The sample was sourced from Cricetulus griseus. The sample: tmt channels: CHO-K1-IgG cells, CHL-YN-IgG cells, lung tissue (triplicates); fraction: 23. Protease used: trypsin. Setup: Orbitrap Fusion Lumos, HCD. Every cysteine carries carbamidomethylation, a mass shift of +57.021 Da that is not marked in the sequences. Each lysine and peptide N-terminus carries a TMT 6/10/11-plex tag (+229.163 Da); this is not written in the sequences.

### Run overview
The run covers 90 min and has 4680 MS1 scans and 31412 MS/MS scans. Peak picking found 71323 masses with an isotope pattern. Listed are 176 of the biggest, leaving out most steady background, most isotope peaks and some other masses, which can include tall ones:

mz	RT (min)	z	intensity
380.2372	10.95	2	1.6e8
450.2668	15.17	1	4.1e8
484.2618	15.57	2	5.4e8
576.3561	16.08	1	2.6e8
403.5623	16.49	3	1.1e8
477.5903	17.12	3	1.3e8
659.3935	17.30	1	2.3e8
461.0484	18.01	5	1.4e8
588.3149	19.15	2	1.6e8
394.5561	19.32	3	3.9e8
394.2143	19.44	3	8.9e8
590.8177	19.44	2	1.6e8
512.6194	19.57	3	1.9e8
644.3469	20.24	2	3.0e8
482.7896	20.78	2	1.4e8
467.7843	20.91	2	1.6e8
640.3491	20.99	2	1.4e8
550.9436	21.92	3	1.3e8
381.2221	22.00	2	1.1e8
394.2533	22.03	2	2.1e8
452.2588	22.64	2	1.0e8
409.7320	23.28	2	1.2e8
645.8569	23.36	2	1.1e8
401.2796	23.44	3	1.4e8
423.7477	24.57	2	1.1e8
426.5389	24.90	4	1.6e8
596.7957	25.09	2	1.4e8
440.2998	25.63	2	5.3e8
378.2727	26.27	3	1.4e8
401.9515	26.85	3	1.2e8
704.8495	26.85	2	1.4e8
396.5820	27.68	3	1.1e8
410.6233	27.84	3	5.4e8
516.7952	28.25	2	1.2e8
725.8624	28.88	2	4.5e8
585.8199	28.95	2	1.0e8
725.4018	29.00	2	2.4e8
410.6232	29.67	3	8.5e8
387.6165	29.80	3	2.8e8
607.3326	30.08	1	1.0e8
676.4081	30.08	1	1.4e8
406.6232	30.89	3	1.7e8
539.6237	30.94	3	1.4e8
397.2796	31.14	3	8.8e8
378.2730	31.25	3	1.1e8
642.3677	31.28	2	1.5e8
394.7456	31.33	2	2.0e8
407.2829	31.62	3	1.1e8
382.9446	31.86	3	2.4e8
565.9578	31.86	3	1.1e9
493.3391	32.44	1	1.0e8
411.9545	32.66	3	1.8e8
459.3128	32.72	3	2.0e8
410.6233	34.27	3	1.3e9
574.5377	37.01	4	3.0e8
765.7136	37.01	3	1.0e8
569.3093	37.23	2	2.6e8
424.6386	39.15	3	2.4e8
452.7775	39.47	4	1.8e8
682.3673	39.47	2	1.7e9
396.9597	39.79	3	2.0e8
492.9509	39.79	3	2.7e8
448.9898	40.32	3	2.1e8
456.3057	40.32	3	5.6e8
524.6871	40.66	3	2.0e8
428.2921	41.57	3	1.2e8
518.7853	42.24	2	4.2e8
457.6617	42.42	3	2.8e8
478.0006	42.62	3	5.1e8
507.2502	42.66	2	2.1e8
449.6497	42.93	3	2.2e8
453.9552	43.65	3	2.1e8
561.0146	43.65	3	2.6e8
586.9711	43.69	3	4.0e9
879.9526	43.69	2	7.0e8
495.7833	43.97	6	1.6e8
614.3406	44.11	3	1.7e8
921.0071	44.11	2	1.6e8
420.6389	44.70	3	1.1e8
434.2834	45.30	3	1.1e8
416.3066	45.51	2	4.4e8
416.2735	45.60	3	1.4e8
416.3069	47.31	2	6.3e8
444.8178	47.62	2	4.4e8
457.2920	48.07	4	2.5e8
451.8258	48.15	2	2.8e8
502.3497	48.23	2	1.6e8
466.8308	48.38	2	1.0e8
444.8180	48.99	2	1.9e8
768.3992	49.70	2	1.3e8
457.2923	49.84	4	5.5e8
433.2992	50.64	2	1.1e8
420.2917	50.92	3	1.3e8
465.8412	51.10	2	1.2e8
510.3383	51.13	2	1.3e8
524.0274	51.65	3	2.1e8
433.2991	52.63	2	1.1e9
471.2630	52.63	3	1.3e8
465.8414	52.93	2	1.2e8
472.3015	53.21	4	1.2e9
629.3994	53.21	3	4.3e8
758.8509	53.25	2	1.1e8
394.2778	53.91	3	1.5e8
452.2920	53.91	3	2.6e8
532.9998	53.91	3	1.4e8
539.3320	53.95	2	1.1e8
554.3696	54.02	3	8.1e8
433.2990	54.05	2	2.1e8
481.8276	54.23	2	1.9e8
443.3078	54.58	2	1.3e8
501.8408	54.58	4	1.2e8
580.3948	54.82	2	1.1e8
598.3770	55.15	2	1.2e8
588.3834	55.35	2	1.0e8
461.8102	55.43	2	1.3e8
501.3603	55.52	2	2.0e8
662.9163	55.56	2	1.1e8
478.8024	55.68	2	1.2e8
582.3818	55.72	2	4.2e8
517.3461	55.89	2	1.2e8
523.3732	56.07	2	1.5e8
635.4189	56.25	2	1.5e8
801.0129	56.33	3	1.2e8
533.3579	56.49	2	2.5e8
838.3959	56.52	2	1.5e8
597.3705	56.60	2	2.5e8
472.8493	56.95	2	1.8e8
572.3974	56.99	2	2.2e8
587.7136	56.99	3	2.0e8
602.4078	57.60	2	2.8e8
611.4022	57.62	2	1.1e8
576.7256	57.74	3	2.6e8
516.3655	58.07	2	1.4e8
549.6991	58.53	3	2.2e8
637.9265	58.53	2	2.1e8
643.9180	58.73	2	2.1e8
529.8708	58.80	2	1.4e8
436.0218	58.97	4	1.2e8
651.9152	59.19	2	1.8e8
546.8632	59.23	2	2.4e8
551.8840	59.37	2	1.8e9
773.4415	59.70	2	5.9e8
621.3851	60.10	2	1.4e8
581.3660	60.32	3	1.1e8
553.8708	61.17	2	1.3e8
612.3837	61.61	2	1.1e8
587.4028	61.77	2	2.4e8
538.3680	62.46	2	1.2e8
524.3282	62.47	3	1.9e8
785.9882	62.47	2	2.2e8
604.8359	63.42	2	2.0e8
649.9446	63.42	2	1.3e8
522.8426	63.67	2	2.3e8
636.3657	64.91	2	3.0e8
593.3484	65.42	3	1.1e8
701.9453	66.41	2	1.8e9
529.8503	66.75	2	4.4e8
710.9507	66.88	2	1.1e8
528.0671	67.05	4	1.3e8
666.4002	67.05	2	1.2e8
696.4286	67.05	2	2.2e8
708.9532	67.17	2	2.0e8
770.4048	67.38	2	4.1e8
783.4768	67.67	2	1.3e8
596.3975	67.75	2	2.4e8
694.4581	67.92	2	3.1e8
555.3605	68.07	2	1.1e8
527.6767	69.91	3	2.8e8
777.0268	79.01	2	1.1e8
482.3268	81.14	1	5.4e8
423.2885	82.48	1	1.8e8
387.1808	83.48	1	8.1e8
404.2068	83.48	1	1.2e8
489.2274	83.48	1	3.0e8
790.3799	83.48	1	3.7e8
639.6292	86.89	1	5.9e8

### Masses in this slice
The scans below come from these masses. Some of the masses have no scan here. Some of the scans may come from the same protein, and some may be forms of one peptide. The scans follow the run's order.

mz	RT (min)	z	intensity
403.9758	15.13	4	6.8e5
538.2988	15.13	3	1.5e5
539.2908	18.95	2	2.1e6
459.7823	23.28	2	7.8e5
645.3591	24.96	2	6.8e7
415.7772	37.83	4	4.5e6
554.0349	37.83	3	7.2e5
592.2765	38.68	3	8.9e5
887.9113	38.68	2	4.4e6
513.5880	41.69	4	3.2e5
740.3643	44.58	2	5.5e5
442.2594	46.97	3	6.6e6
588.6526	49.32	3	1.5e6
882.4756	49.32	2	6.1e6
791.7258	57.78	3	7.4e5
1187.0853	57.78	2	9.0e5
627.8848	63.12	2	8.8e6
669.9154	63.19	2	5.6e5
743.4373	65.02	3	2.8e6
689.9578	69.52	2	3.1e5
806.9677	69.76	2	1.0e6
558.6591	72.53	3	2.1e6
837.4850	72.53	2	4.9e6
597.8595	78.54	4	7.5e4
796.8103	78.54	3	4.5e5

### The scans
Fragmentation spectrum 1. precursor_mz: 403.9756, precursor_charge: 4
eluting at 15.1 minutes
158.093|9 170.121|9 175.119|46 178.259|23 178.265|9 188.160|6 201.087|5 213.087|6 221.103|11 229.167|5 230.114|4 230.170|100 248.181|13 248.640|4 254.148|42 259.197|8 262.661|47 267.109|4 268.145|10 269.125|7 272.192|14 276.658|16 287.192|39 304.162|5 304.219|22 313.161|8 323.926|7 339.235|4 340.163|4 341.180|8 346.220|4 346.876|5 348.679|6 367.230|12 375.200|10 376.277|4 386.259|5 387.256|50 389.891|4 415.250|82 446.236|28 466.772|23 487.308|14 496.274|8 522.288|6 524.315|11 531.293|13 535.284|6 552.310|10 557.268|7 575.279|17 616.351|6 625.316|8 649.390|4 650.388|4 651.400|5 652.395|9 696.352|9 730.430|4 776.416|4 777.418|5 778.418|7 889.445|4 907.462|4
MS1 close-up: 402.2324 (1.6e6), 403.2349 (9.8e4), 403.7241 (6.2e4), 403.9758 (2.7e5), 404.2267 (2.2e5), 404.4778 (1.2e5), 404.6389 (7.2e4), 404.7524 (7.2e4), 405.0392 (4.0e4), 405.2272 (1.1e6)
Peptide call: GQHEKEAAER
ID confidence: 0.99
Also possible: -
Protein: PC4 and SFRS1-interacting protein (Psip1, A0A061IJB5)
Labelled peaks: tag ion at 230.170 | b2 at 415.250 | a2 at 387.256 | y1 at 175.119 | b1 at 287.192 | y4 at 446.236 | y6 2+ at 466.772 | y5 at 575.279 | b3 2+ at 276.658 | EK internal at 487.308 | y7 2+ at 531.293 | a3 at 524.315 | y3 at 375.200 | b3 at 552.310 | b3-NH3 2+ at 268.145 | y1-NH3 at 158.093 | a1 at 259.197 | b4 2+ at 341.180 | y5-H2O at 557.268 | EKE internal at 616.351 | b3-NH3 at 535.284 | y7-H2O 2+ at 522.288 | b5 3+ at 346.876 | y2 at 304.162 | EA internal at 201.087 | b6 3+ at 389.891 | HE internal at 267.109

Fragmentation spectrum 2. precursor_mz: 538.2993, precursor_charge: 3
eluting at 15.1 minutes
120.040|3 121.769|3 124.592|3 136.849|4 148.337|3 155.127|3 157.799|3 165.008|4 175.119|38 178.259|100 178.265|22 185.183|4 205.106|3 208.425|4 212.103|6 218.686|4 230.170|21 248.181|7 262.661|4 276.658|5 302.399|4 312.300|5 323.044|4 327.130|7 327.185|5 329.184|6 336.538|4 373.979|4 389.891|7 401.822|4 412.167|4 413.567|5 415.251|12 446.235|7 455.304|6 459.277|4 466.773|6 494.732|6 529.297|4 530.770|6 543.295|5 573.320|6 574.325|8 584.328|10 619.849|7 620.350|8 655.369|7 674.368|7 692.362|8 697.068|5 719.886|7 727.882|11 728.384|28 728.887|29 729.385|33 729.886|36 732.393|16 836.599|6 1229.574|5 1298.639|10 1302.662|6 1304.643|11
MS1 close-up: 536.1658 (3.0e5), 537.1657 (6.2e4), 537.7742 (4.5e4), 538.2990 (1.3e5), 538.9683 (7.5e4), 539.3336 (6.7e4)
Same neutral mass as scan 1, in a different charge state and at about the same time. Shared peaks include that scan's b2, b3 2+, y1, y4 and y6 2+.
Peptide call: GQHEKEAAER
ID confidence: 0.99
Also possible: -
Protein: PC4 and SFRS1-interacting protein (Psip1, A0A061IJB5)
Labelled peaks: y1 at 175.119 | tag ion at 230.170 | b2 at 415.251 | b6 2+ at 584.328 | b7 2+ iso1 at 620.350 | b8 2+ at 655.369 | b9 2+ at 719.886 | b7 2+ at 619.849 | y4 at 446.235 | y6 2+ at 466.773 | b3 2+ at 276.658

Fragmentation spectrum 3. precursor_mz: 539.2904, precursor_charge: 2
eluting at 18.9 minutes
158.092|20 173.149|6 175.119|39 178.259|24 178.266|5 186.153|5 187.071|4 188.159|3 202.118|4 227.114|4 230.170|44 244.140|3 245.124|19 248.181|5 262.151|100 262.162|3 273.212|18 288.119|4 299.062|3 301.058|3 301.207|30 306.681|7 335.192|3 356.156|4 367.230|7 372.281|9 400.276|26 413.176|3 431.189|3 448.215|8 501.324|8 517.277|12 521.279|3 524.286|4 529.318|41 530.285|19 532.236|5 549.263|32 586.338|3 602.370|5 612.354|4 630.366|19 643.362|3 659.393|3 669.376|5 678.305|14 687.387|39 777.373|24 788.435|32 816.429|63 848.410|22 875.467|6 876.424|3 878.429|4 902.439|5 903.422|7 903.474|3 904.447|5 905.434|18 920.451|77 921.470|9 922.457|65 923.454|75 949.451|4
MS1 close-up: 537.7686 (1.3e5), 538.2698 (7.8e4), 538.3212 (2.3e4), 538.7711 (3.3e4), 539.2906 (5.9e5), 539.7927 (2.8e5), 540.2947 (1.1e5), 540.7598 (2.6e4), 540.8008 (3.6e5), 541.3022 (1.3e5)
Peptide call: AVETGESR
ID confidence: 0.99
Also possible: -
Protein: TSPO associated protein 1 (Tspoap1, A0A8C2ME58)
Labelled peaks: y2 at 262.151 | b6 at 816.429 | tag ion at 230.170 | b3 at 529.318 | y1 at 175.119 | b5 at 687.387 | y5 at 549.263 | a6 at 788.435 | b1 at 301.207 | b2 at 400.276 | y7 at 777.373 | y1-NH3 at 158.092 | y2-NH3 at 245.124 | parent-H2O 2+ at 530.285 | b4 at 630.366 | a1 at 273.212 | y6 at 678.305 | a2 at 372.281 | a3 at 501.324 | y4 at 448.215 | b5-H2O at 669.376 | a4 at 602.370 | y5-NH3 at 532.236 | ETG internal at 288.119 | b4-H2O at 612.354 | GE internal at 187.071 | y4-NH3 at 431.189 | y2-H2O at 244.140 | a5 at 659.393

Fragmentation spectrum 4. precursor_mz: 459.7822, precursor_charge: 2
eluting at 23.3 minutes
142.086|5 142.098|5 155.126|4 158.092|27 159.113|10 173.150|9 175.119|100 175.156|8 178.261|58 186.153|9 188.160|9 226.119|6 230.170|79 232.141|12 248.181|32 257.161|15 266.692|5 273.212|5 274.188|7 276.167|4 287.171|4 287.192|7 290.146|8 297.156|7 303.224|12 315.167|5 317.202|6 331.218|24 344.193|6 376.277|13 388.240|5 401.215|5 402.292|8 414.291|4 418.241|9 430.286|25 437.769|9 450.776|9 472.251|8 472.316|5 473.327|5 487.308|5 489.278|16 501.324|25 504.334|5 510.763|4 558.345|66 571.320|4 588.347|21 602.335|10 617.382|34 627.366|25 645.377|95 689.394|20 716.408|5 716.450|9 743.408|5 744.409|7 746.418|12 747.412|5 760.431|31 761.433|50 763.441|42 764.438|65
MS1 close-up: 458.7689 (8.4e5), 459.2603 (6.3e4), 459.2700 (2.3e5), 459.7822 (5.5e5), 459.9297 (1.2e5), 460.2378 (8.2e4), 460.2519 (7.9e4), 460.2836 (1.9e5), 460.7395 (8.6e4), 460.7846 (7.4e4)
Peptide call: TVAGSVR
ID confidence: 0.95
Also possible: -
Protein: F-box only protein 42 (Fbxo42, A0A8C2MKA4)
Labelled peaks: y1 at 175.119 | b5 at 645.377 | tag ion at 230.170 | b4 at 558.345 | a5 at 617.382 | y1-NH3 at 158.092 | b5-H2O at 627.366 | b3 at 501.324 | b2 at 430.286 | b1 at 331.218 | y6 at 588.347 | y5 at 489.278 | y2-NH3 at 257.161 | a1 at 303.224 | parent-H2O 2+ at 450.776 | y4 at 418.241 | y5-NH3 at 472.251 | a2 at 402.292 | y2 at 274.188 | y3-NH3 at 344.193 | VAGS internal at 315.167 | a3 at 473.327 | y4-NH3 at 401.215 | y6-NH3 at 571.320

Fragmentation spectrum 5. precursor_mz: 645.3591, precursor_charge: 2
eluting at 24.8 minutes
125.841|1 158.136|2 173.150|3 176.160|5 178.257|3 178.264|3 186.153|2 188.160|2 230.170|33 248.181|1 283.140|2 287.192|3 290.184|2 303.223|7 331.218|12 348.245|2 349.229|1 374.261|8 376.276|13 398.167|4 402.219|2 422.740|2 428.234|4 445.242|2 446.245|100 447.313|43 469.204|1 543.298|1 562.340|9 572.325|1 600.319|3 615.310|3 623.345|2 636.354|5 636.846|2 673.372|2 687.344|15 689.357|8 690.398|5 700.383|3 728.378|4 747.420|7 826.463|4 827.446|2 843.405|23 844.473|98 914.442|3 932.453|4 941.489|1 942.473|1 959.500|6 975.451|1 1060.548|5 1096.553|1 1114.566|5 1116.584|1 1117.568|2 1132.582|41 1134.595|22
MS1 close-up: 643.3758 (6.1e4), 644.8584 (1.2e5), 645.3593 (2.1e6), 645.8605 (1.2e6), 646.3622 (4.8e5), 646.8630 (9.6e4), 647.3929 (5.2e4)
Peptide call: TDPGQDAK
ID confidence: 0.99
Also possible: -
Protein: Complement C3 (C3, A0A8C2LJN1)
Labelled peaks: b2 at 446.245 | y6 at 844.473 | y2 at 447.313 | tag ion at 230.170 | b6 at 843.405 | y1 at 376.276 | b1 at 331.218 | y3 at 562.340 | y5 at 747.420 | a1 at 303.223 | y7 at 959.500 | parent-H2O 2+ at 636.354 | y4 at 690.398 | DPGQ internal at 398.167 | b2-H2O at 428.234 | b5 at 728.378 | y6-H2O at 826.463 | b7 at 914.442 | a5 at 700.383 | b4 at 600.319 | y6-NH3 at 827.446 | y4-NH3 at 673.372 | y6 2+ at 422.740 | parent-NH3 2+ at 636.846 | PGQ internal at 283.140 | PGQDA internal at 469.204 | y7-H2O at 941.489 | b3 at 543.298 | y7-NH3 at 942.473 | a4 at 572.325

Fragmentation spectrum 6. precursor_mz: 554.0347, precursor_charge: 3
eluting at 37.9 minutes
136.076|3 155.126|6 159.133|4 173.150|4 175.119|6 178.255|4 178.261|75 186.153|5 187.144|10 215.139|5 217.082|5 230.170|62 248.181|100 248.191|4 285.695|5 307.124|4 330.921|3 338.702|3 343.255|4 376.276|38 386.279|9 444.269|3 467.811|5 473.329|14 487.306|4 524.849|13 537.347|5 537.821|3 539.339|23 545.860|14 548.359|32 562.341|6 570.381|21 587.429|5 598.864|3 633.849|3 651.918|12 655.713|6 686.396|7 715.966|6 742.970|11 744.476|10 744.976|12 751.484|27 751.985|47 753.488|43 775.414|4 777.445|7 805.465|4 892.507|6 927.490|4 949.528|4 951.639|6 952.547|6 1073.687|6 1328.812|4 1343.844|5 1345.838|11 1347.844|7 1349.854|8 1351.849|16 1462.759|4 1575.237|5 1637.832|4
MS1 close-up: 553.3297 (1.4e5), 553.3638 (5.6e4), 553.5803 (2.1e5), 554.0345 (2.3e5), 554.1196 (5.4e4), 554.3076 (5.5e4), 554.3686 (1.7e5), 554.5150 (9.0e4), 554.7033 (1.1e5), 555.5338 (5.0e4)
Peptide call: KLAYRPPK
ID confidence: 0.99
Also possible: -
Protein: Cytochrome c1, heme protein, mitochondrial (LOC100766032, A0A8C2M4Y2)
Labelled peaks: tag ion at 230.170 | y1 at 376.276 | parent-NH3 3+ at 548.359 | y3 at 570.381 | b5 2+ at 545.860 | y2 at 473.329 | b3 2+ at 386.279 | b1 at 587.429 | b4 2+ at 467.811 | y3 2+ at 285.695 | immonium Y at 136.076

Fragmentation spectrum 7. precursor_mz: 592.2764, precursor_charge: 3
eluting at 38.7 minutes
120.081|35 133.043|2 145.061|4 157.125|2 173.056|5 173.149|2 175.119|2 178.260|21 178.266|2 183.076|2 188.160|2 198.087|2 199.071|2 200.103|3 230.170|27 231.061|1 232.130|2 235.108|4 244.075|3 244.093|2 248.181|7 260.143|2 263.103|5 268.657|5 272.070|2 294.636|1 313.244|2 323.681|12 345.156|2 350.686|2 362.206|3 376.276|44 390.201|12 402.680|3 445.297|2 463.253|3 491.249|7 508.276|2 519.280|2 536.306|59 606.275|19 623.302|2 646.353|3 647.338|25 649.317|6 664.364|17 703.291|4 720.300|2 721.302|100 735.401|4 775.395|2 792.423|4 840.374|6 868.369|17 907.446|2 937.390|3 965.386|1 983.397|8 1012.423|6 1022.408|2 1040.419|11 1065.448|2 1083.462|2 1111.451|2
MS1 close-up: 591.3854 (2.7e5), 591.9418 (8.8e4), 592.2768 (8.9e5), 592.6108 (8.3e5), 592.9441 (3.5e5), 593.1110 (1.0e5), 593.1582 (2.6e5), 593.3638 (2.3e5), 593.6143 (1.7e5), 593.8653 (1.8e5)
Peptide call: CTDDFN[Deamidated]GAQCK
ID confidence: 0.99
Also possible: -
Protein: Proteasome (prosome, macropain) 26S subunit, ATPase 3 (Psmc3, A0A8C2QDK8)
Labelled peaks: b4 at 721.302 | y2 at 536.306 | y1 at 376.276 | immonium F at 120.081 | tag ion at 230.170 | y3-NH3 at 647.338 | b3 at 606.275 | y3 at 664.364 | b5 at 868.369 | b1 at 390.201 | b7 at 1040.419 | b6 at 983.397 | b2 at 491.249 | a5 at 840.374 | a7 at 1012.423 | N[Deamidated]G internal at 173.056 | DF internal at 263.103 | y2 2+ at 268.657 | y4 at 735.401 | b4-H2O at 703.291 | N[Deamidated]G-CO internal at 145.061 | DF-CO internal at 235.108 | y5 at 792.423 | y3-H2O at 646.353 | AQ internal at 200.103 | a1 at 362.206 | a2 at 463.253 | immonium C(cam) at 133.043 | y2-NH3 2+ at 260.143 | a8 at 1083.462 | y6 at 907.446 | N[Deamidated]GA internal at 244.093 | y2-NH3 at 519.280 | b8 at 1111.451 | y5-NH3 at 775.395 | b7-H2O at 1022.408 | b6-H2O at 965.386 | DD internal at 231.061

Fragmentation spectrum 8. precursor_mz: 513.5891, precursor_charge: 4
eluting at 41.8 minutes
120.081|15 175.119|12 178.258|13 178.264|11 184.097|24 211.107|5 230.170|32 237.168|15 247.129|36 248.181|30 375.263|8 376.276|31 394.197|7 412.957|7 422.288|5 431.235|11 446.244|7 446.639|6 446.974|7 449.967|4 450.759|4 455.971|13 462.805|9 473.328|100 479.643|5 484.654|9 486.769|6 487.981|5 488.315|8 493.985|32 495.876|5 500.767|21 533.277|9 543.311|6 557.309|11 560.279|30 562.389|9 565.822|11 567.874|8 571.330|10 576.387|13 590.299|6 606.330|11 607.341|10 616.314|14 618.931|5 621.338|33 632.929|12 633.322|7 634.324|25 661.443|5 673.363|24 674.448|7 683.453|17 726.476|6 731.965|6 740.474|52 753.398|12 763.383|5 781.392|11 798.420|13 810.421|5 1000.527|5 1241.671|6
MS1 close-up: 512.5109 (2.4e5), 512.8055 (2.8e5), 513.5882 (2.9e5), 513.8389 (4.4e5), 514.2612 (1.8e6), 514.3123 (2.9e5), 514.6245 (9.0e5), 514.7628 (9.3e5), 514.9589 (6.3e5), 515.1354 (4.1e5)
Peptide call: TRPKPIITNVPK
ID confidence: 0.98
Also possible: -
Protein: Chromosome transmission fidelity protein 8 homolog (Chtf8, G3HKU5)
Labelled peaks: y2 at 473.328 | b9 2+ at 740.474 | b9 3+ at 493.985 | tag ion at 230.170 | y1 at 376.276 | b8 2+ at 683.453 | y2 2+ at 237.168 | b6 2+ at 576.387 | b8 3+ at 455.971 | b7 2+ at 632.929 | b4-NH3 2+ at 462.805 | b6-NH3 2+ at 567.874 | b8-H2O 2+ at 674.448 | b9-NH3 2+ at 731.965 | b7 3+ at 422.288

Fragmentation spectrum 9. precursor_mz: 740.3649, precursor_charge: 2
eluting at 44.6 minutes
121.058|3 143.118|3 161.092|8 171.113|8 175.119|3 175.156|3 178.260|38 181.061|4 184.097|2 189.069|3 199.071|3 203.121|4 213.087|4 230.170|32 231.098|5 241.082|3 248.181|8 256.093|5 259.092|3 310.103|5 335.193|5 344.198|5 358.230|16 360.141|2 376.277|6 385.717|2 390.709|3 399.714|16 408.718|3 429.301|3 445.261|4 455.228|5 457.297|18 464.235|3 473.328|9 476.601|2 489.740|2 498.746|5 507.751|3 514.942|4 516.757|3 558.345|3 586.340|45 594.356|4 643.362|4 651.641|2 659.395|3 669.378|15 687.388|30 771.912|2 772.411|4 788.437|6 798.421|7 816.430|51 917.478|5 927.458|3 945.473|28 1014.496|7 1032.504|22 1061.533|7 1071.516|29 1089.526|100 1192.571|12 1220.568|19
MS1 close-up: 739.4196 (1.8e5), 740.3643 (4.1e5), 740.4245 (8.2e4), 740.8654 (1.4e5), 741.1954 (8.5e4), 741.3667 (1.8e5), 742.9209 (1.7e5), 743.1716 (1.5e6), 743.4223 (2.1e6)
Peptide call: QVETEESGMVAA
ID confidence: 0.99
Also possible: -
Protein: PC4 and SFRS1-interacting protein (Psip1, A0A061IJB5)
Labelled peaks: b8 at 1089.526 | b5 at 816.430 | b3 at 586.340 | tag ion at 230.170 | b4 at 687.388 | b8-H2O at 1071.516 | b6 at 945.473 | b7 at 1032.504 | b9 at 1220.568 | b2 at 457.297 | b1 at 358.230 | b4-H2O at 669.378 | a9 at 1192.571 | VA internal at 171.113 | y2 at 161.092 | b5-H2O at 798.421 | a8 at 1061.533 | b7-H2O at 1014.496 | a5 at 788.437 | a6 at 917.478 | ET internal at 231.098 | ET-H2O internal at 213.087 | VA-CO internal at 143.118 | EE-H2O internal at 241.082 | a3 at 558.345 | a2 at 429.301 | b6-H2O at 927.458 | EE internal at 259.092 | GM internal at 189.069 | a4 at 659.395 | ETE internal at 360.141

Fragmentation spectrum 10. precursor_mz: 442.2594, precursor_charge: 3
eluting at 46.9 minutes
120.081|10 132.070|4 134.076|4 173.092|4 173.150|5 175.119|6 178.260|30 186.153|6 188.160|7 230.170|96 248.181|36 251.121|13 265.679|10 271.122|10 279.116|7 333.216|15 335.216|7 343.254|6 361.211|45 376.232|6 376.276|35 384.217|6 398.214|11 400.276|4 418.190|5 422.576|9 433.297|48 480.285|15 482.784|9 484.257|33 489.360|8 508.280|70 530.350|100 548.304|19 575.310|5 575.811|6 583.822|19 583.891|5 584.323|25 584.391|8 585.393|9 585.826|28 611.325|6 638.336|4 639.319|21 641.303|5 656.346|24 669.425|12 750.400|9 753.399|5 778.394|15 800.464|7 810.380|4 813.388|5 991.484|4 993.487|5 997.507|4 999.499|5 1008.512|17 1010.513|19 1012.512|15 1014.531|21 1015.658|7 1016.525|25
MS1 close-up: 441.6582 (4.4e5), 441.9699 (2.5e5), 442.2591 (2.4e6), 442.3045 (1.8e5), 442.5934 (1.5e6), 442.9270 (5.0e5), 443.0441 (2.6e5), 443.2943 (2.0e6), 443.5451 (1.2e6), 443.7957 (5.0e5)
Peptide call: MFMRPGK
ID confidence: 0.99
Also possible: -
Protein: Cytochrome c1, heme protein, mitochondrial (LOC100766032, A0A8C2M4Y2)
Labelled peaks: y3 at 530.350 | tag ion at 230.170 | b2 at 508.280 | y2 at 433.297 | b1 at 361.211 | y1 at 376.276 | b3 at 639.319 | a1 at 333.216 | b4-NH3 at 778.394 | a2 at 480.285 | FM-CO internal at 251.121 | y4-NH3 at 669.425 | b4 2+ at 398.214 | y3 2+ at 265.679 | immonium F at 120.081 | y6 2+ at 482.784 | y5-NH3 at 800.464 | FM internal at 279.116 | y4-NH3 2+ at 335.216 | a3 at 611.325

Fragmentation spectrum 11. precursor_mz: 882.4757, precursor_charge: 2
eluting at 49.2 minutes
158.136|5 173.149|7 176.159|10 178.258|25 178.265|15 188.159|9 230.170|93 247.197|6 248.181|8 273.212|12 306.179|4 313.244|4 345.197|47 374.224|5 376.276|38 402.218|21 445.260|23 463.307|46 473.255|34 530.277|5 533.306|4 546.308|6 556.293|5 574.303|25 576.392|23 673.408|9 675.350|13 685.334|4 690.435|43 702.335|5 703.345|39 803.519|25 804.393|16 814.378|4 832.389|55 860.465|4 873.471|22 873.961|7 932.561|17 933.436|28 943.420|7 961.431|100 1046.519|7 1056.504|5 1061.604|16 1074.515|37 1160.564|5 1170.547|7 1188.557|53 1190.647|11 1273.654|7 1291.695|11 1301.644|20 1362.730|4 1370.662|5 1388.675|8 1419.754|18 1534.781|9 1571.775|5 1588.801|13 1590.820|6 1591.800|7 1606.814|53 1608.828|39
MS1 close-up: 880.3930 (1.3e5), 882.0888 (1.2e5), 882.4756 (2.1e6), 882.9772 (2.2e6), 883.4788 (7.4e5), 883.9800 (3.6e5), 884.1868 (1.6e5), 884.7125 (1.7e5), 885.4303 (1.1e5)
Peptide call: DGATEEEINLSK
ID confidence: 0.99
Also possible: -
Protein: Carboxylic ester hydrolase (LOC100765753, A0A8C2N894)
Labelled peaks: b7 at 961.431 | tag ion at 230.170 | b6 at 832.389 | b9 at 1188.557 | b1 at 345.197 | y2 at 463.307 | y4 at 690.435 | b5 at 703.345 | y1 at 376.276 | b8 at 1074.515 | b3 at 473.255 | a7 at 933.436 | y5 at 803.519 | b4 at 574.303 | a3 at 445.260 | y3 at 576.392 | parent-H2O 2+ at 873.471 | b2 at 402.218 | b10 at 1301.644 | y11 at 1419.754 | y6 at 932.561 | a6 at 804.393 | y7 at 1061.604 | a5 at 675.350 | y8 at 1190.647 | y9 at 1291.695 | y4-NH3 at 673.408 | b11 at 1388.675 | a8 at 1046.519 | parent-NH3 2+ at 873.961 | b9-H2O at 1170.547 | a10 at 1273.654 | b7-H2O at 943.420 | a4 at 546.308 | a9 at 1160.564 | b4-H2O at 556.293 | a2 at 374.224 | b11-H2O at 1370.662 | b8-H2O at 1056.504 | b6-H2O at 814.378 | y10 at 1362.730 | b5-H2O at 685.334

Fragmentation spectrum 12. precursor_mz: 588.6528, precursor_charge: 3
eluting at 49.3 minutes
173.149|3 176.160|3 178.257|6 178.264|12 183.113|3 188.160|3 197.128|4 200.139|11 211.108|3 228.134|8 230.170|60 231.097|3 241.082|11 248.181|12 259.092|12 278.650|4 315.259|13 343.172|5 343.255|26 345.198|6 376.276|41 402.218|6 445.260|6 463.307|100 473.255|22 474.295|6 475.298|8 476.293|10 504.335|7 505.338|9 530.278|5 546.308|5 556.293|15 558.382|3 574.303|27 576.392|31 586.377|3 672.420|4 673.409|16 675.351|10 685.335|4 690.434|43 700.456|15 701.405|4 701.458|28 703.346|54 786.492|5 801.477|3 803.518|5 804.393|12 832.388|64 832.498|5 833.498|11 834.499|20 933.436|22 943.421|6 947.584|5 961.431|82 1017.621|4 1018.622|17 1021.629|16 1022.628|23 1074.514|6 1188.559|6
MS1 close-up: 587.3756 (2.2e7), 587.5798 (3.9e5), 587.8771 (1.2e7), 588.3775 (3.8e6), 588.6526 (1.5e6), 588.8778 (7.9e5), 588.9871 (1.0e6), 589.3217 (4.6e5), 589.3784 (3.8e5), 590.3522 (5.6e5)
Same neutral mass as scan 11, at another charge and at about the same time. Shared peaks include that scan's b7, b8, b9, y1, y2, y3, y4 and y5.
Peptide call: DGATEEEINLSK
ID confidence: 0.99
Also possible: -
Protein: Carboxylic ester hydrolase (LOC100765753, A0A8C2N894)
Labelled peaks: y2 at 463.307 | b7 at 961.431 | b6 at 832.388 | tag ion at 230.170 | b5 at 703.346 | y4 at 690.434 | y1 at 376.276 | y3 at 576.392 | b4 at 574.303 | b3 at 473.255 | a7 at 933.436 | y4-NH3 at 673.409 | b4-H2O at 556.293 | a6 at 804.393 | EE internal at 259.092 | EE-H2O internal at 241.082 | IN-CO internal at 200.139 | a5 at 675.351 | IN internal at 228.134 | b8 at 1074.514 | b9 at 1188.559 | b1 at 345.198 | b2 at 402.218 | a3 at 445.260 | b7-H2O at 943.421 | a4 at 546.308 | y5 at 803.518 | y5-NH3 at 786.492 | b5-H2O at 685.335 | y4-H2O at 672.420 | TE internal at 231.097 | y3-H2O at 558.382

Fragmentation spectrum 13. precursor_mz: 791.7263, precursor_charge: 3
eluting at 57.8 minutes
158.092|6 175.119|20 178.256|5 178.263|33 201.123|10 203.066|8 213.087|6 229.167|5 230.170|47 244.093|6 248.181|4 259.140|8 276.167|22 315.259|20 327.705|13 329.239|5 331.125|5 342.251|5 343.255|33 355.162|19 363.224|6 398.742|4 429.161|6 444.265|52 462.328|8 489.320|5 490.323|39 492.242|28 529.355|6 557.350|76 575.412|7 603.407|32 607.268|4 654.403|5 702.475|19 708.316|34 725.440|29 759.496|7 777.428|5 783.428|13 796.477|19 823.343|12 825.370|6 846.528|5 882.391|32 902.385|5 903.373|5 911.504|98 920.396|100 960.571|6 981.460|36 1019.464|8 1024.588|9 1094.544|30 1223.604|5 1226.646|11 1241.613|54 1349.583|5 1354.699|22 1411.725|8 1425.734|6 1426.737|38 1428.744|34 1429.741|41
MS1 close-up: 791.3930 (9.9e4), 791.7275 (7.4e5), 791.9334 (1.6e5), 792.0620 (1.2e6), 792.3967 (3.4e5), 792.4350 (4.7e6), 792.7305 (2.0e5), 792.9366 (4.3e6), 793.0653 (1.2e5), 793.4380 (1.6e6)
Peptide call: VDIPAADLSDQVPDTDSETR
ID confidence: 0.99
Also possible: -
Protein: Complement C3 (C3, A0A8C2LJN1)
Labelled peaks: y8 at 920.396 | b7 at 911.504 | b3 at 557.350 | b2 at 444.265 | tag ion at 230.170 | y6 at 708.316 | b5 at 725.440 | y4 at 492.242 | y2 at 276.167 | b11 at 1354.699 | y1 at 175.119 | PAAD internal at 355.162 | b6 at 796.477 | y7 at 823.343 | b10 at 1226.646 | LS internal at 201.123 | b8 at 1024.588 | y9 at 1019.464 | y2-NH3 at 259.140 | SD internal at 203.066 | a3 at 529.355 | PDTD internal at 429.161 | y1-NH3 at 158.092 | DQ internal at 244.093 | PD internal at 213.087 | b4 at 654.403 | y8-NH3 at 903.373 | b1 at 329.239 | SDQ internal at 331.125 | y8-H2O at 902.385 | y12 at 1349.583 | y5 at 607.268
Probably mixed in: LFIVGSNSSSSTR/2 at m/z 792.43, with b2 at 490.323 | b3 at 603.407 | b4 at 702.475 | b5 at 759.496 | y8 at 825.370 | b6 at 846.528 | y9 at 882.391 | b7 at 960.571 | y10 at 981.460 | y11 at 1094.544 | y12 at 1241.613

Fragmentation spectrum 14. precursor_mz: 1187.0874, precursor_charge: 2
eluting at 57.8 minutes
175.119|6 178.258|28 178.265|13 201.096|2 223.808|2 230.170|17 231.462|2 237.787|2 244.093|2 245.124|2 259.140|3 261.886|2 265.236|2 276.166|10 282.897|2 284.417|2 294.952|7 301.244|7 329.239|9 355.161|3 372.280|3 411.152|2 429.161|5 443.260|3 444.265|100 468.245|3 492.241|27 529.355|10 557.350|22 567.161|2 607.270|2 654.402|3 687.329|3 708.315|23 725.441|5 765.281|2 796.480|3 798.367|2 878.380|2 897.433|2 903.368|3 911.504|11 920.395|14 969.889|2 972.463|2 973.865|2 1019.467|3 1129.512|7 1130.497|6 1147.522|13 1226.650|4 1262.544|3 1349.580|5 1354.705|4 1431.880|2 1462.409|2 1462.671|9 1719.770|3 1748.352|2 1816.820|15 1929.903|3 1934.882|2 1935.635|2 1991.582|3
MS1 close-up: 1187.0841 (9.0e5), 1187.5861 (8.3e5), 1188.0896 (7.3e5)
The same neutral mass as scan 13, at another charge and at about the same time. Shared peaks include that scan's y1, y2, y4, y5, y6, y8, y9 and y12.
Peptide call: VDIPAADLSDQVPDTDSETR
ID confidence: 0.99
Also possible: -
Protein: Complement C3 (C3, A0A8C2LJN1)
Labelled peaks: b2 at 444.265 | y4 at 492.241 | y6 at 708.315 | b3 at 557.350 | tag ion at 230.170 | y17 at 1816.820 | y8 at 920.395 | y10 at 1147.522 | b7 at 911.504 | y2 at 276.166 | a3 at 529.355 | y13 at 1462.671 | b1 at 329.239 | a1 at 301.244 | y10-H2O at 1129.512 | y10-NH3 at 1130.497 | y1 at 175.119 | PDTD internal at 429.161 | b5 at 725.441 | y12 at 1349.580 | b10 at 1226.650 | b11 at 1354.705 | y16 at 1719.770 | y2-NH3 at 259.140 | y9 at 1019.467 | PAAD internal at 355.161 | y18 at 1929.903 | b4 at 654.402 | y11 at 1262.544 | PAADL internal at 468.245 | b6 at 796.480 | y8-NH3 at 903.368 | y5 at 607.270 | DQ internal at 244.093

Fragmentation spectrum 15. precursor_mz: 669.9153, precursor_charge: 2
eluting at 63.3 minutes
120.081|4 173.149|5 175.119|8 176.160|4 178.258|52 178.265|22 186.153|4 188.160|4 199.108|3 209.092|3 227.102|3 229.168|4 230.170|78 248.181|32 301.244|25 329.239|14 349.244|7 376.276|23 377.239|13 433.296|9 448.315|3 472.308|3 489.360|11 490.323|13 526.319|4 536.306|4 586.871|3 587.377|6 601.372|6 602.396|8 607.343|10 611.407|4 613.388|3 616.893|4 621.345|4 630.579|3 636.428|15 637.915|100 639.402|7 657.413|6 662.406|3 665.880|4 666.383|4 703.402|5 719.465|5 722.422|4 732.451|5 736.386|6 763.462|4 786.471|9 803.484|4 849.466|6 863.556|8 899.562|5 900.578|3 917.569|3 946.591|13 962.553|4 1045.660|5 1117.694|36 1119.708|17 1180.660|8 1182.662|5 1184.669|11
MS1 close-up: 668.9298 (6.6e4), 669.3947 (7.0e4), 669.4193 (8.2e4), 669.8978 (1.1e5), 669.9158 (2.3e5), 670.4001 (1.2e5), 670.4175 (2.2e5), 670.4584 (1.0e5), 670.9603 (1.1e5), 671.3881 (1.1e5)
Peptide call: VM[Oxidation]NIFLK
ID confidence: 0.75
Also possible: -
Protein: Complement C3 (C3, A0A8C2LJN1), if the peptide is right
Labelled peaks: parent-CH4SO 2+ at 637.915 | tag ion at 230.170 | a1 at 301.244 | y1 at 376.276 | y3 at 636.428 | b1 at 329.239 | y6-CH4SO at 946.591 | y2 at 489.360 | b5-CH4SO at 786.471 | y5 at 863.556 | b4-CH4SO at 639.402 | b6-CH4SO at 899.562 | b4 at 703.402 | immonium F at 120.081 | b3-CH4SO at 526.319

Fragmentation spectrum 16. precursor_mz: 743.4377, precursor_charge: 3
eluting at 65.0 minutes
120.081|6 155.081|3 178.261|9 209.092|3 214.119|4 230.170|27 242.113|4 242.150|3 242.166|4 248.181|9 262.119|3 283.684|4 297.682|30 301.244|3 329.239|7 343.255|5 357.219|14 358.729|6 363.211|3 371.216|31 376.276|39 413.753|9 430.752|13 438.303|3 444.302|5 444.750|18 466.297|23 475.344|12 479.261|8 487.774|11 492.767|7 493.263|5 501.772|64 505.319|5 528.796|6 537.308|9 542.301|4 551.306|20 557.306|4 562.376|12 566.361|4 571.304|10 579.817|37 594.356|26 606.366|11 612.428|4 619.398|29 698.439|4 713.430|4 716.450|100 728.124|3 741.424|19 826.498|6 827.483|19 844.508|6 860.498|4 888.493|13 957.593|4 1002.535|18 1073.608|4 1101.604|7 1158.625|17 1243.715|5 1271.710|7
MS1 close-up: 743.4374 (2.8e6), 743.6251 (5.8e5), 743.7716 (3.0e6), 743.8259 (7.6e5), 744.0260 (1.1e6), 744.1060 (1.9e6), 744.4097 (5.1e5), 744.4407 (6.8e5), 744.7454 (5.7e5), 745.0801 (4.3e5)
Peptide call: VHQFFNVGLIQPGSVK
ID confidence: 0.99
Also possible: -
Protein: Complement C3 (C3, A0A8C2LJN1)
Labelled peaks: y5 at 716.450 | b6 2+ at 501.772 | y1 at 376.276 | b8 2+ at 579.817 | b4 2+ at 371.216 | b3 2+ at 297.682 | y4 at 619.398 | tag ion at 230.170 | b3 at 594.356 | b2 at 466.297 | b7 2+ at 551.306 | b4 at 741.424 | y6-NH3 at 827.483 | b5 2+ at 444.750 | b6 at 1002.535 | b8 at 1158.625 | b5 at 888.493 | y2 at 475.344 | y3 at 562.376 | b8-NH3 2+ at 571.304 | y6-H2O 2+ at 413.753 | b1 at 329.239 | b9 at 1271.710 | b6-H2O 2+ at 492.767 | b7 at 1101.604 | y6 at 844.508 | immonium F at 120.081 | y5 2+ at 358.729 | y6-H2O at 826.498 | b6-NH3 2+ at 493.263 | a9 at 1243.715 | NV internal at 214.119 | a4 at 713.430 | a5 at 860.498 | b7-H2O 2+ at 542.301 | a3 at 566.361 | PGS internal at 242.113 | y5-H2O at 698.439 | a7 at 1073.608 | y7 at 957.593 | IQ internal at 242.150 | a2 at 438.303 | a1 at 301.244 | FN internal at 262.119 | PG internal at 155.081

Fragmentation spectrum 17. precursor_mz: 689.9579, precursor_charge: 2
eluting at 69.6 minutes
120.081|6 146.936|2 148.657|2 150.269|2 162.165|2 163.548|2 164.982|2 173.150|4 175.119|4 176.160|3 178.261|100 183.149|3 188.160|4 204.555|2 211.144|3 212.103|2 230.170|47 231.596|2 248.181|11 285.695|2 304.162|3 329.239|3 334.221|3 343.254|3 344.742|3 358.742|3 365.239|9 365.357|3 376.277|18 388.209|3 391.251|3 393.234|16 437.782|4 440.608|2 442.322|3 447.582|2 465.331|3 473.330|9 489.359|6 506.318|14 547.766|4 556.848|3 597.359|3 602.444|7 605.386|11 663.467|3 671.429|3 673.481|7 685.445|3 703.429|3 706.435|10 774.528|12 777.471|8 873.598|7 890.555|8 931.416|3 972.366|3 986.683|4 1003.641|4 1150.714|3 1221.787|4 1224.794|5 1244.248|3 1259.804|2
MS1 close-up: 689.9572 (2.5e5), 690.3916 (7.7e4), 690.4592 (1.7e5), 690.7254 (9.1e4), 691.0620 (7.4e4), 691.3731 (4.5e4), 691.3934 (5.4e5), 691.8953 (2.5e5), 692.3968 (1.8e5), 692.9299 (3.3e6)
Peptide call: YLVTALIK
ID confidence: 0.99
Also possible: -
Protein: Chromosome transmission fidelity protein 8 homolog (Chtf8, G3HKU5)
Labelled peaks: tag ion at 230.170 | y1 at 376.277 | b1 at 393.234 | b2 at 506.318 | y5 at 774.528 | b3 at 605.386 | b4 at 706.435 | a1 at 365.239 | b5 at 777.471 | b6 at 890.555 | y4 at 673.481 | y6 at 873.598 | y3 at 602.444 | y2 at 489.359 | y7 at 986.683 | b7 at 1003.641

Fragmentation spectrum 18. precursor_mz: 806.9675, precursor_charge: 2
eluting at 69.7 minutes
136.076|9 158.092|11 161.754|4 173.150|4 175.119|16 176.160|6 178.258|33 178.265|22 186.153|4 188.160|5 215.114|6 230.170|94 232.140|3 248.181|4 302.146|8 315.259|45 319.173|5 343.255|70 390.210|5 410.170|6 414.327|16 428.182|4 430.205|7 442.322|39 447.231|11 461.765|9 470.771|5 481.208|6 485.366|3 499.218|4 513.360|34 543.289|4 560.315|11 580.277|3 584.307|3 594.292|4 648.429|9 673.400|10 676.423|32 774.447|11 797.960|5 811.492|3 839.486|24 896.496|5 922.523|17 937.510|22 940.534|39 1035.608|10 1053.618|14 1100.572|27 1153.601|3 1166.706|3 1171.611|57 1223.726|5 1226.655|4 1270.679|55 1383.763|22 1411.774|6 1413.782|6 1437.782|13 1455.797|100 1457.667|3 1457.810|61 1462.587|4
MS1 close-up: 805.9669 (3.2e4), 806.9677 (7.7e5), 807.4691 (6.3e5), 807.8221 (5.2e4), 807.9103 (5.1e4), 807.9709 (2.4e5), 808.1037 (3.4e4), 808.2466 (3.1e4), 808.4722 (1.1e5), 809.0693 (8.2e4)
Peptide call: LVAYYTLIGASGR
ID confidence: 0.99
Also possible: -
Protein: Complement C3 (C3, A0A8C2LJN1)
Labelled peaks: tag ion at 230.170 | b1 at 343.255 | y11 at 1171.611 | y12 at 1270.679 | a1 at 315.259 | b6 at 940.534 | b2 at 442.322 | b3 at 513.360 | b4 at 676.423 | y10 at 1100.572 | b5 at 839.486 | y9 at 937.510 | b6-H2O at 922.523 | y1 at 175.119 | a2 at 414.327 | b7 at 1053.618 | y6 at 560.315 | y1-NH3 at 158.092 | y5 at 447.231 | y8 at 774.447 | b7-H2O at 1035.608 | y7 at 673.400 | immonium Y at 136.076 | a4 at 648.429 | y3-NH3 at 302.146 | y5-NH3 at 430.205 | YYT-H2O internal at 410.170 | y2-NH3 at 215.114 | b9 at 1223.726 | parent-H2O 2+ at 797.960 | y4 at 390.210 | y3 at 319.173 | AYYT internal at 499.218 | y6-NH3 at 543.289 | YYT internal at 428.182 | b8 at 1166.706 | a3 at 485.366 | a5 at 811.492 | y11-H2O at 1153.601 | y2 at 232.140

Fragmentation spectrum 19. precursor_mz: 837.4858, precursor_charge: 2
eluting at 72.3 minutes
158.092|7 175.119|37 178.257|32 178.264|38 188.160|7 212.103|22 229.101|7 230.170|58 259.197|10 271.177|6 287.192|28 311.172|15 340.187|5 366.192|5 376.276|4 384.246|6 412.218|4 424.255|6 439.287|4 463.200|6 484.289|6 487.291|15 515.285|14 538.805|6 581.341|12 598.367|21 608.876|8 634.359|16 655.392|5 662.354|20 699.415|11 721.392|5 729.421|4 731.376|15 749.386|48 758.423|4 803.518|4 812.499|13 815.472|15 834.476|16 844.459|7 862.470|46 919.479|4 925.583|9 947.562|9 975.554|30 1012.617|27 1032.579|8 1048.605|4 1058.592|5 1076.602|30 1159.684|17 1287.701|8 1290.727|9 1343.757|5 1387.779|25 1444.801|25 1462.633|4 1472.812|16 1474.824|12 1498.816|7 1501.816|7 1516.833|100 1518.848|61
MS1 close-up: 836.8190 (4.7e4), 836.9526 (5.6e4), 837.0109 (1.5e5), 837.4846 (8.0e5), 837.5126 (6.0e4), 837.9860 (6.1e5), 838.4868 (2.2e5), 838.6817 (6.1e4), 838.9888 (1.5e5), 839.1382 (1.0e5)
Peptide call: GPMFSIITPNVLR
ID confidence: 0.99
Also possible: -
Protein: Complement C3 (C3, A0A8C2LJN1)
Labelled peaks: tag ion at 230.170 | b5 at 749.386 | b6 at 862.470 | y1 at 175.119 | b7 at 975.554 | b8 at 1076.602 | b1 at 287.192 | y9 at 1012.617 | y12 at 1387.779 | PN internal at 212.103 | y5 at 598.367 | b4 at 662.354 | y10 at 1159.684 | a4 at 634.359 | a6 at 834.476 | b5-H2O at 731.376 | PNV internal at 311.172 | a3 at 487.291 | b3 at 515.285 | y7 at 812.499 | y5-NH3 at 581.341 | y6 at 699.415 | a1 at 259.197 | y8 at 925.583 | y11 at 1290.727 | a7 at 947.562 | b10 at 1287.701 | PM internal at 229.101 | b6-H2O at 844.459 | y1-NH3 at 158.092 | y2-NH3 at 271.177 | b2 at 384.246 | y4-NH3 at 484.289 | PMFS internal at 463.200 | PNVL internal at 424.255 | a5 at 721.392 | b8-H2O at 1058.592 | TPNV internal at 412.218 | a8 at 1048.605

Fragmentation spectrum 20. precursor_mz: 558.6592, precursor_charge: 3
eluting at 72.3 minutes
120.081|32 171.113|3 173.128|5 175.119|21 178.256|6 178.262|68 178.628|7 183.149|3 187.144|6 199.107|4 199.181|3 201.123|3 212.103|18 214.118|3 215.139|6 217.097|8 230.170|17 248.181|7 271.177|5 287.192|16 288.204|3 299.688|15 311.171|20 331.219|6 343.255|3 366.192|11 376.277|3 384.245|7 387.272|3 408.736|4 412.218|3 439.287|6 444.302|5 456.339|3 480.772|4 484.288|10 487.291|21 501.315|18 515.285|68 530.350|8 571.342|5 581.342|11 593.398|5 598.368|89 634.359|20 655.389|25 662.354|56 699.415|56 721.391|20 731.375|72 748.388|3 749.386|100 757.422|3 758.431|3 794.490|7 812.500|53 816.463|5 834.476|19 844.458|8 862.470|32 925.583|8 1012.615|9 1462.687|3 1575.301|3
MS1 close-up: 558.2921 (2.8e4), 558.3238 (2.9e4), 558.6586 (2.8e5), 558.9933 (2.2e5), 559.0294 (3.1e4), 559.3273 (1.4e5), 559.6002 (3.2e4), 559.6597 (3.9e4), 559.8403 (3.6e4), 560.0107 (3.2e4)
The same neutral mass as scan 19, at another charge and at about the same time. Shared peaks include that scan's b5, b6, y1, y5, y6, y7, y8 and y9.
Peptide call: GPMFSIITPNVLR
ID confidence: 0.99
Also possible: -
Protein: Complement C3 (C3, A0A8C2LJN1)
Labelled peaks: b5 at 749.386 | y5 at 598.368 | b5-H2O at 731.375 | b3 at 515.285 | b4 at 662.354 | y6 at 699.415 | y7 at 812.500 | b6 at 862.470 | immonium F at 120.081 | a3 at 487.291 | y1 at 175.119 | a5 at 721.391 | PNV internal at 311.171 | a4 at 634.359 | a6 at 834.476 | PN internal at 212.103 | y4 at 501.315 | tag ion at 230.170 | b1 at 287.192 | y5 2+ at 299.688 | y5-NH3 at 581.342 | y4-NH3 at 484.288 | y9 at 1012.615 | b6-H2O at 844.458 | y8 at 925.583 | y7-H2O at 794.490 | b2 at 384.245 | IT internal at 215.139 | IT-CO internal at 187.144 | SI-CO internal at 173.128 | y2-NH3 at 271.177 | y10-H2O 2+ at 571.342 | TP internal at 199.107 | y2 at 288.204 | TP-CO internal at 171.113 | SI internal at 201.123 | y3 at 387.272 | TPNV internal at 412.218 | NV internal at 214.118

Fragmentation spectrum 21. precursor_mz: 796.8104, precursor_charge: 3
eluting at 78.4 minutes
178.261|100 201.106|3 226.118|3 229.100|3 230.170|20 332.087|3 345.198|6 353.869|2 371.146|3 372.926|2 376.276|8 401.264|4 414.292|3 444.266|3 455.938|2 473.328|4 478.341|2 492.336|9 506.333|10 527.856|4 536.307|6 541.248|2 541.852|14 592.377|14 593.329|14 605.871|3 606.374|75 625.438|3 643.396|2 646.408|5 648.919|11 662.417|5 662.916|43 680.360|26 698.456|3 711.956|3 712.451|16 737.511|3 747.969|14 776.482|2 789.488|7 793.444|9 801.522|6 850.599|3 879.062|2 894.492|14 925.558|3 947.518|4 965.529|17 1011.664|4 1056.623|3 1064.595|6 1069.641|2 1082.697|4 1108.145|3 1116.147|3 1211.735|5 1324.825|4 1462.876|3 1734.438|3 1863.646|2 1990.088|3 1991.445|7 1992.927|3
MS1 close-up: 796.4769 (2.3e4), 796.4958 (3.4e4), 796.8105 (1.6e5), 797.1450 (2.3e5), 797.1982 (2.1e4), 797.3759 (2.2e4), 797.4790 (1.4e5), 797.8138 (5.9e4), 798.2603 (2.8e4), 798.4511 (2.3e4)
Peptide call: DVKPIAELVATLSGCK
ID confidence: 0.99
Also possible: -
Protein: Carboxylic ester hydrolase (LOC100765753, A0A8C2N894)
Labelled peaks: b7 2+ at 606.374 | b8 2+ at 662.916 | y4 at 680.360 | tag ion at 230.170 | y7 at 965.529 | b9 2+ at 712.451 | y3 at 593.329 | b10 2+ at 747.969 | b6 2+ at 541.852 | y6 at 894.492 | b5 2+ at 506.333 | y5 at 793.444 | y1 at 376.276 | b11-H2O 2+ at 789.488 | y2 at 536.307 | b1 at 345.198 | y8 at 1064.595 | b3 at 801.522 | b7 at 1211.735 | b8 at 1324.825 | b5 at 1011.664 | b6 at 1082.697 | b3 2+ at 401.264 | y7-H2O at 947.518 | b2 at 444.266

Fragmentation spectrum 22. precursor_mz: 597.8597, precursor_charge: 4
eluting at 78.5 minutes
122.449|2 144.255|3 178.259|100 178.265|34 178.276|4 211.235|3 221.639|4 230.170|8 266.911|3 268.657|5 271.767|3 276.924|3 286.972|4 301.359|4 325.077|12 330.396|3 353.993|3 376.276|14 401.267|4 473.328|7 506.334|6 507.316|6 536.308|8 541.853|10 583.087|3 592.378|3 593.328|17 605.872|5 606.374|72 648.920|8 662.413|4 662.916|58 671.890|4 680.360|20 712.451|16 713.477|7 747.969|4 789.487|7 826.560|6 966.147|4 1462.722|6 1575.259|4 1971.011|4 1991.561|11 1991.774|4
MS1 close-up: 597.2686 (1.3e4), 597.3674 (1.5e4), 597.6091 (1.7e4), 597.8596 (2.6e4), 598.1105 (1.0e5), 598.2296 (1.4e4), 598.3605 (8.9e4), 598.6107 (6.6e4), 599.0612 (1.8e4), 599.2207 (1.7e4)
Same neutral mass as scan 21, at another charge and at about the same time. Recurring here: that scan's b7 2+, b8 2+, b9 2+, b10 2+, y1, y2, y3 and y4.
Peptide call: DVKPIAELVATLSGCK
ID confidence: 0.99
Also possible: -
Protein: Carboxylic ester hydrolase (LOC100765753, A0A8C2N894)
Labelled peaks: b7 2+ at 606.374 | b8 2+ at 662.916 | y4 at 680.360 | y3 at 593.328 | b9 2+ at 712.451 | y1 at 376.276 | b6 2+ at 541.853 | tag ion at 230.170 | y2 at 536.308 | b11-H2O 2+ at 789.487 | b5 2+ at 506.334 | y2 2+ at 268.657 | b10 2+ at 747.969 | b3 2+ at 401.267

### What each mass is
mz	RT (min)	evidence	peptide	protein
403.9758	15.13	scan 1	GQHEKEAAER	Psip1
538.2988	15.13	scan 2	GQHEKEAAER	Psip1
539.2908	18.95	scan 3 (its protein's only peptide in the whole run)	AVETGESR	Tspoap1 (rests on one peptide)
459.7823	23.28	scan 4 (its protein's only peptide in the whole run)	TVAGSVR	Fbxo42 (rests on one peptide)
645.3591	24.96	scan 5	TDPGQDAK	Complement C3 (A0A8C2LJN1)
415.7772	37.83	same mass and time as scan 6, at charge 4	KLAYRPPK	Cytochrome c1, heme protein, mitochondrial (A0A8C2M4Y2)
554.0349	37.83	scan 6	KLAYRPPK	Cytochrome c1, heme protein, mitochondrial (A0A8C2M4Y2)
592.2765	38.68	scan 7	CTDDFN[Deamidated]GAQCK	Psmc3
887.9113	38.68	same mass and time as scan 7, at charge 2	CTDDFN[Deamidated]GAQCK	Psmc3
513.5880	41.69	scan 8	TRPKPIITNVPK	Chtf8
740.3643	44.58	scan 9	QVETEESGMVAA	Psip1
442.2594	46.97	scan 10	MFMRPGK	Cytochrome c1, heme protein, mitochondrial (A0A8C2M4Y2)
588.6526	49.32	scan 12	DGATEEEINLSK	Carboxylic ester hydrolase (A0A8C2N894)
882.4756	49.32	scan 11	DGATEEEINLSK	Carboxylic ester hydrolase (A0A8C2N894)
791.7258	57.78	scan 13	VDIPAADLSDQVPDTDSETR	Complement C3 (A0A8C2LJN1)
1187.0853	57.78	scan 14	VDIPAADLSDQVPDTDSETR	Complement C3 (A0A8C2LJN1)
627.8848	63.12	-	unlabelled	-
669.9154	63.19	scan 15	VM[Oxidation]NIFLK (uncertain)	Complement C3 (A0A8C2LJN1), if the peptide is right
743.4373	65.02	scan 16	VHQFFNVGLIQPGSVK	Complement C3 (A0A8C2LJN1)
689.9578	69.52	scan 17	YLVTALIK	Chtf8
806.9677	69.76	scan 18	LVAYYTLIGASGR	Complement C3 (A0A8C2LJN1)
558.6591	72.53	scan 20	GPMFSIITPNVLR	Complement C3 (A0A8C2LJN1)
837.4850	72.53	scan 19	GPMFSIITPNVLR	Complement C3 (A0A8C2LJN1)
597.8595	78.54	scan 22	DVKPIAELVATLSGCK	Carboxylic ester hydrolase (A0A8C2N894)
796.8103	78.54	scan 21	DVKPIAELVATLSGCK	Carboxylic ester hydrolase (A0A8C2N894)

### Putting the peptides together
- Scans 1, 2 and 9: 2 peptides of PC4 and SFRS1-interacting protein (Psip1, A0A061IJB5). These scans cover residues 155-166 and 304-313 of its 529 residues.
- Scans 5, 13, 14, 16, 18, 19 and 20: 5 peptides of Complement C3 (C3, A0A8C2LJN1). These scans cover residues 26-38, 479-486, 531-543, 961-980 and 1466-1481 of its 1666 residues. Scan 15 may belong here too.
- Scans 6 and 10: 2 peptides of Cytochrome c1, heme protein, mitochondrial (LOC100766032, A0A8C2M4Y2). These scans cover residues 164-170 and 318-325 of its 325 residues.
- Scans 8 and 17: 2 peptides of Chromosome transmission fidelity protein 8 homolog (Chtf8, G3HKU5). These scans cover residues 94-101 and 108-119 of its 121 residues.
- Scans 11, 12, 21 and 22: 2 peptides of Carboxylic ester hydrolase (LOC100765753, A0A8C2N894). These scans cover residues 259-274 and 481-492 of its 565 residues.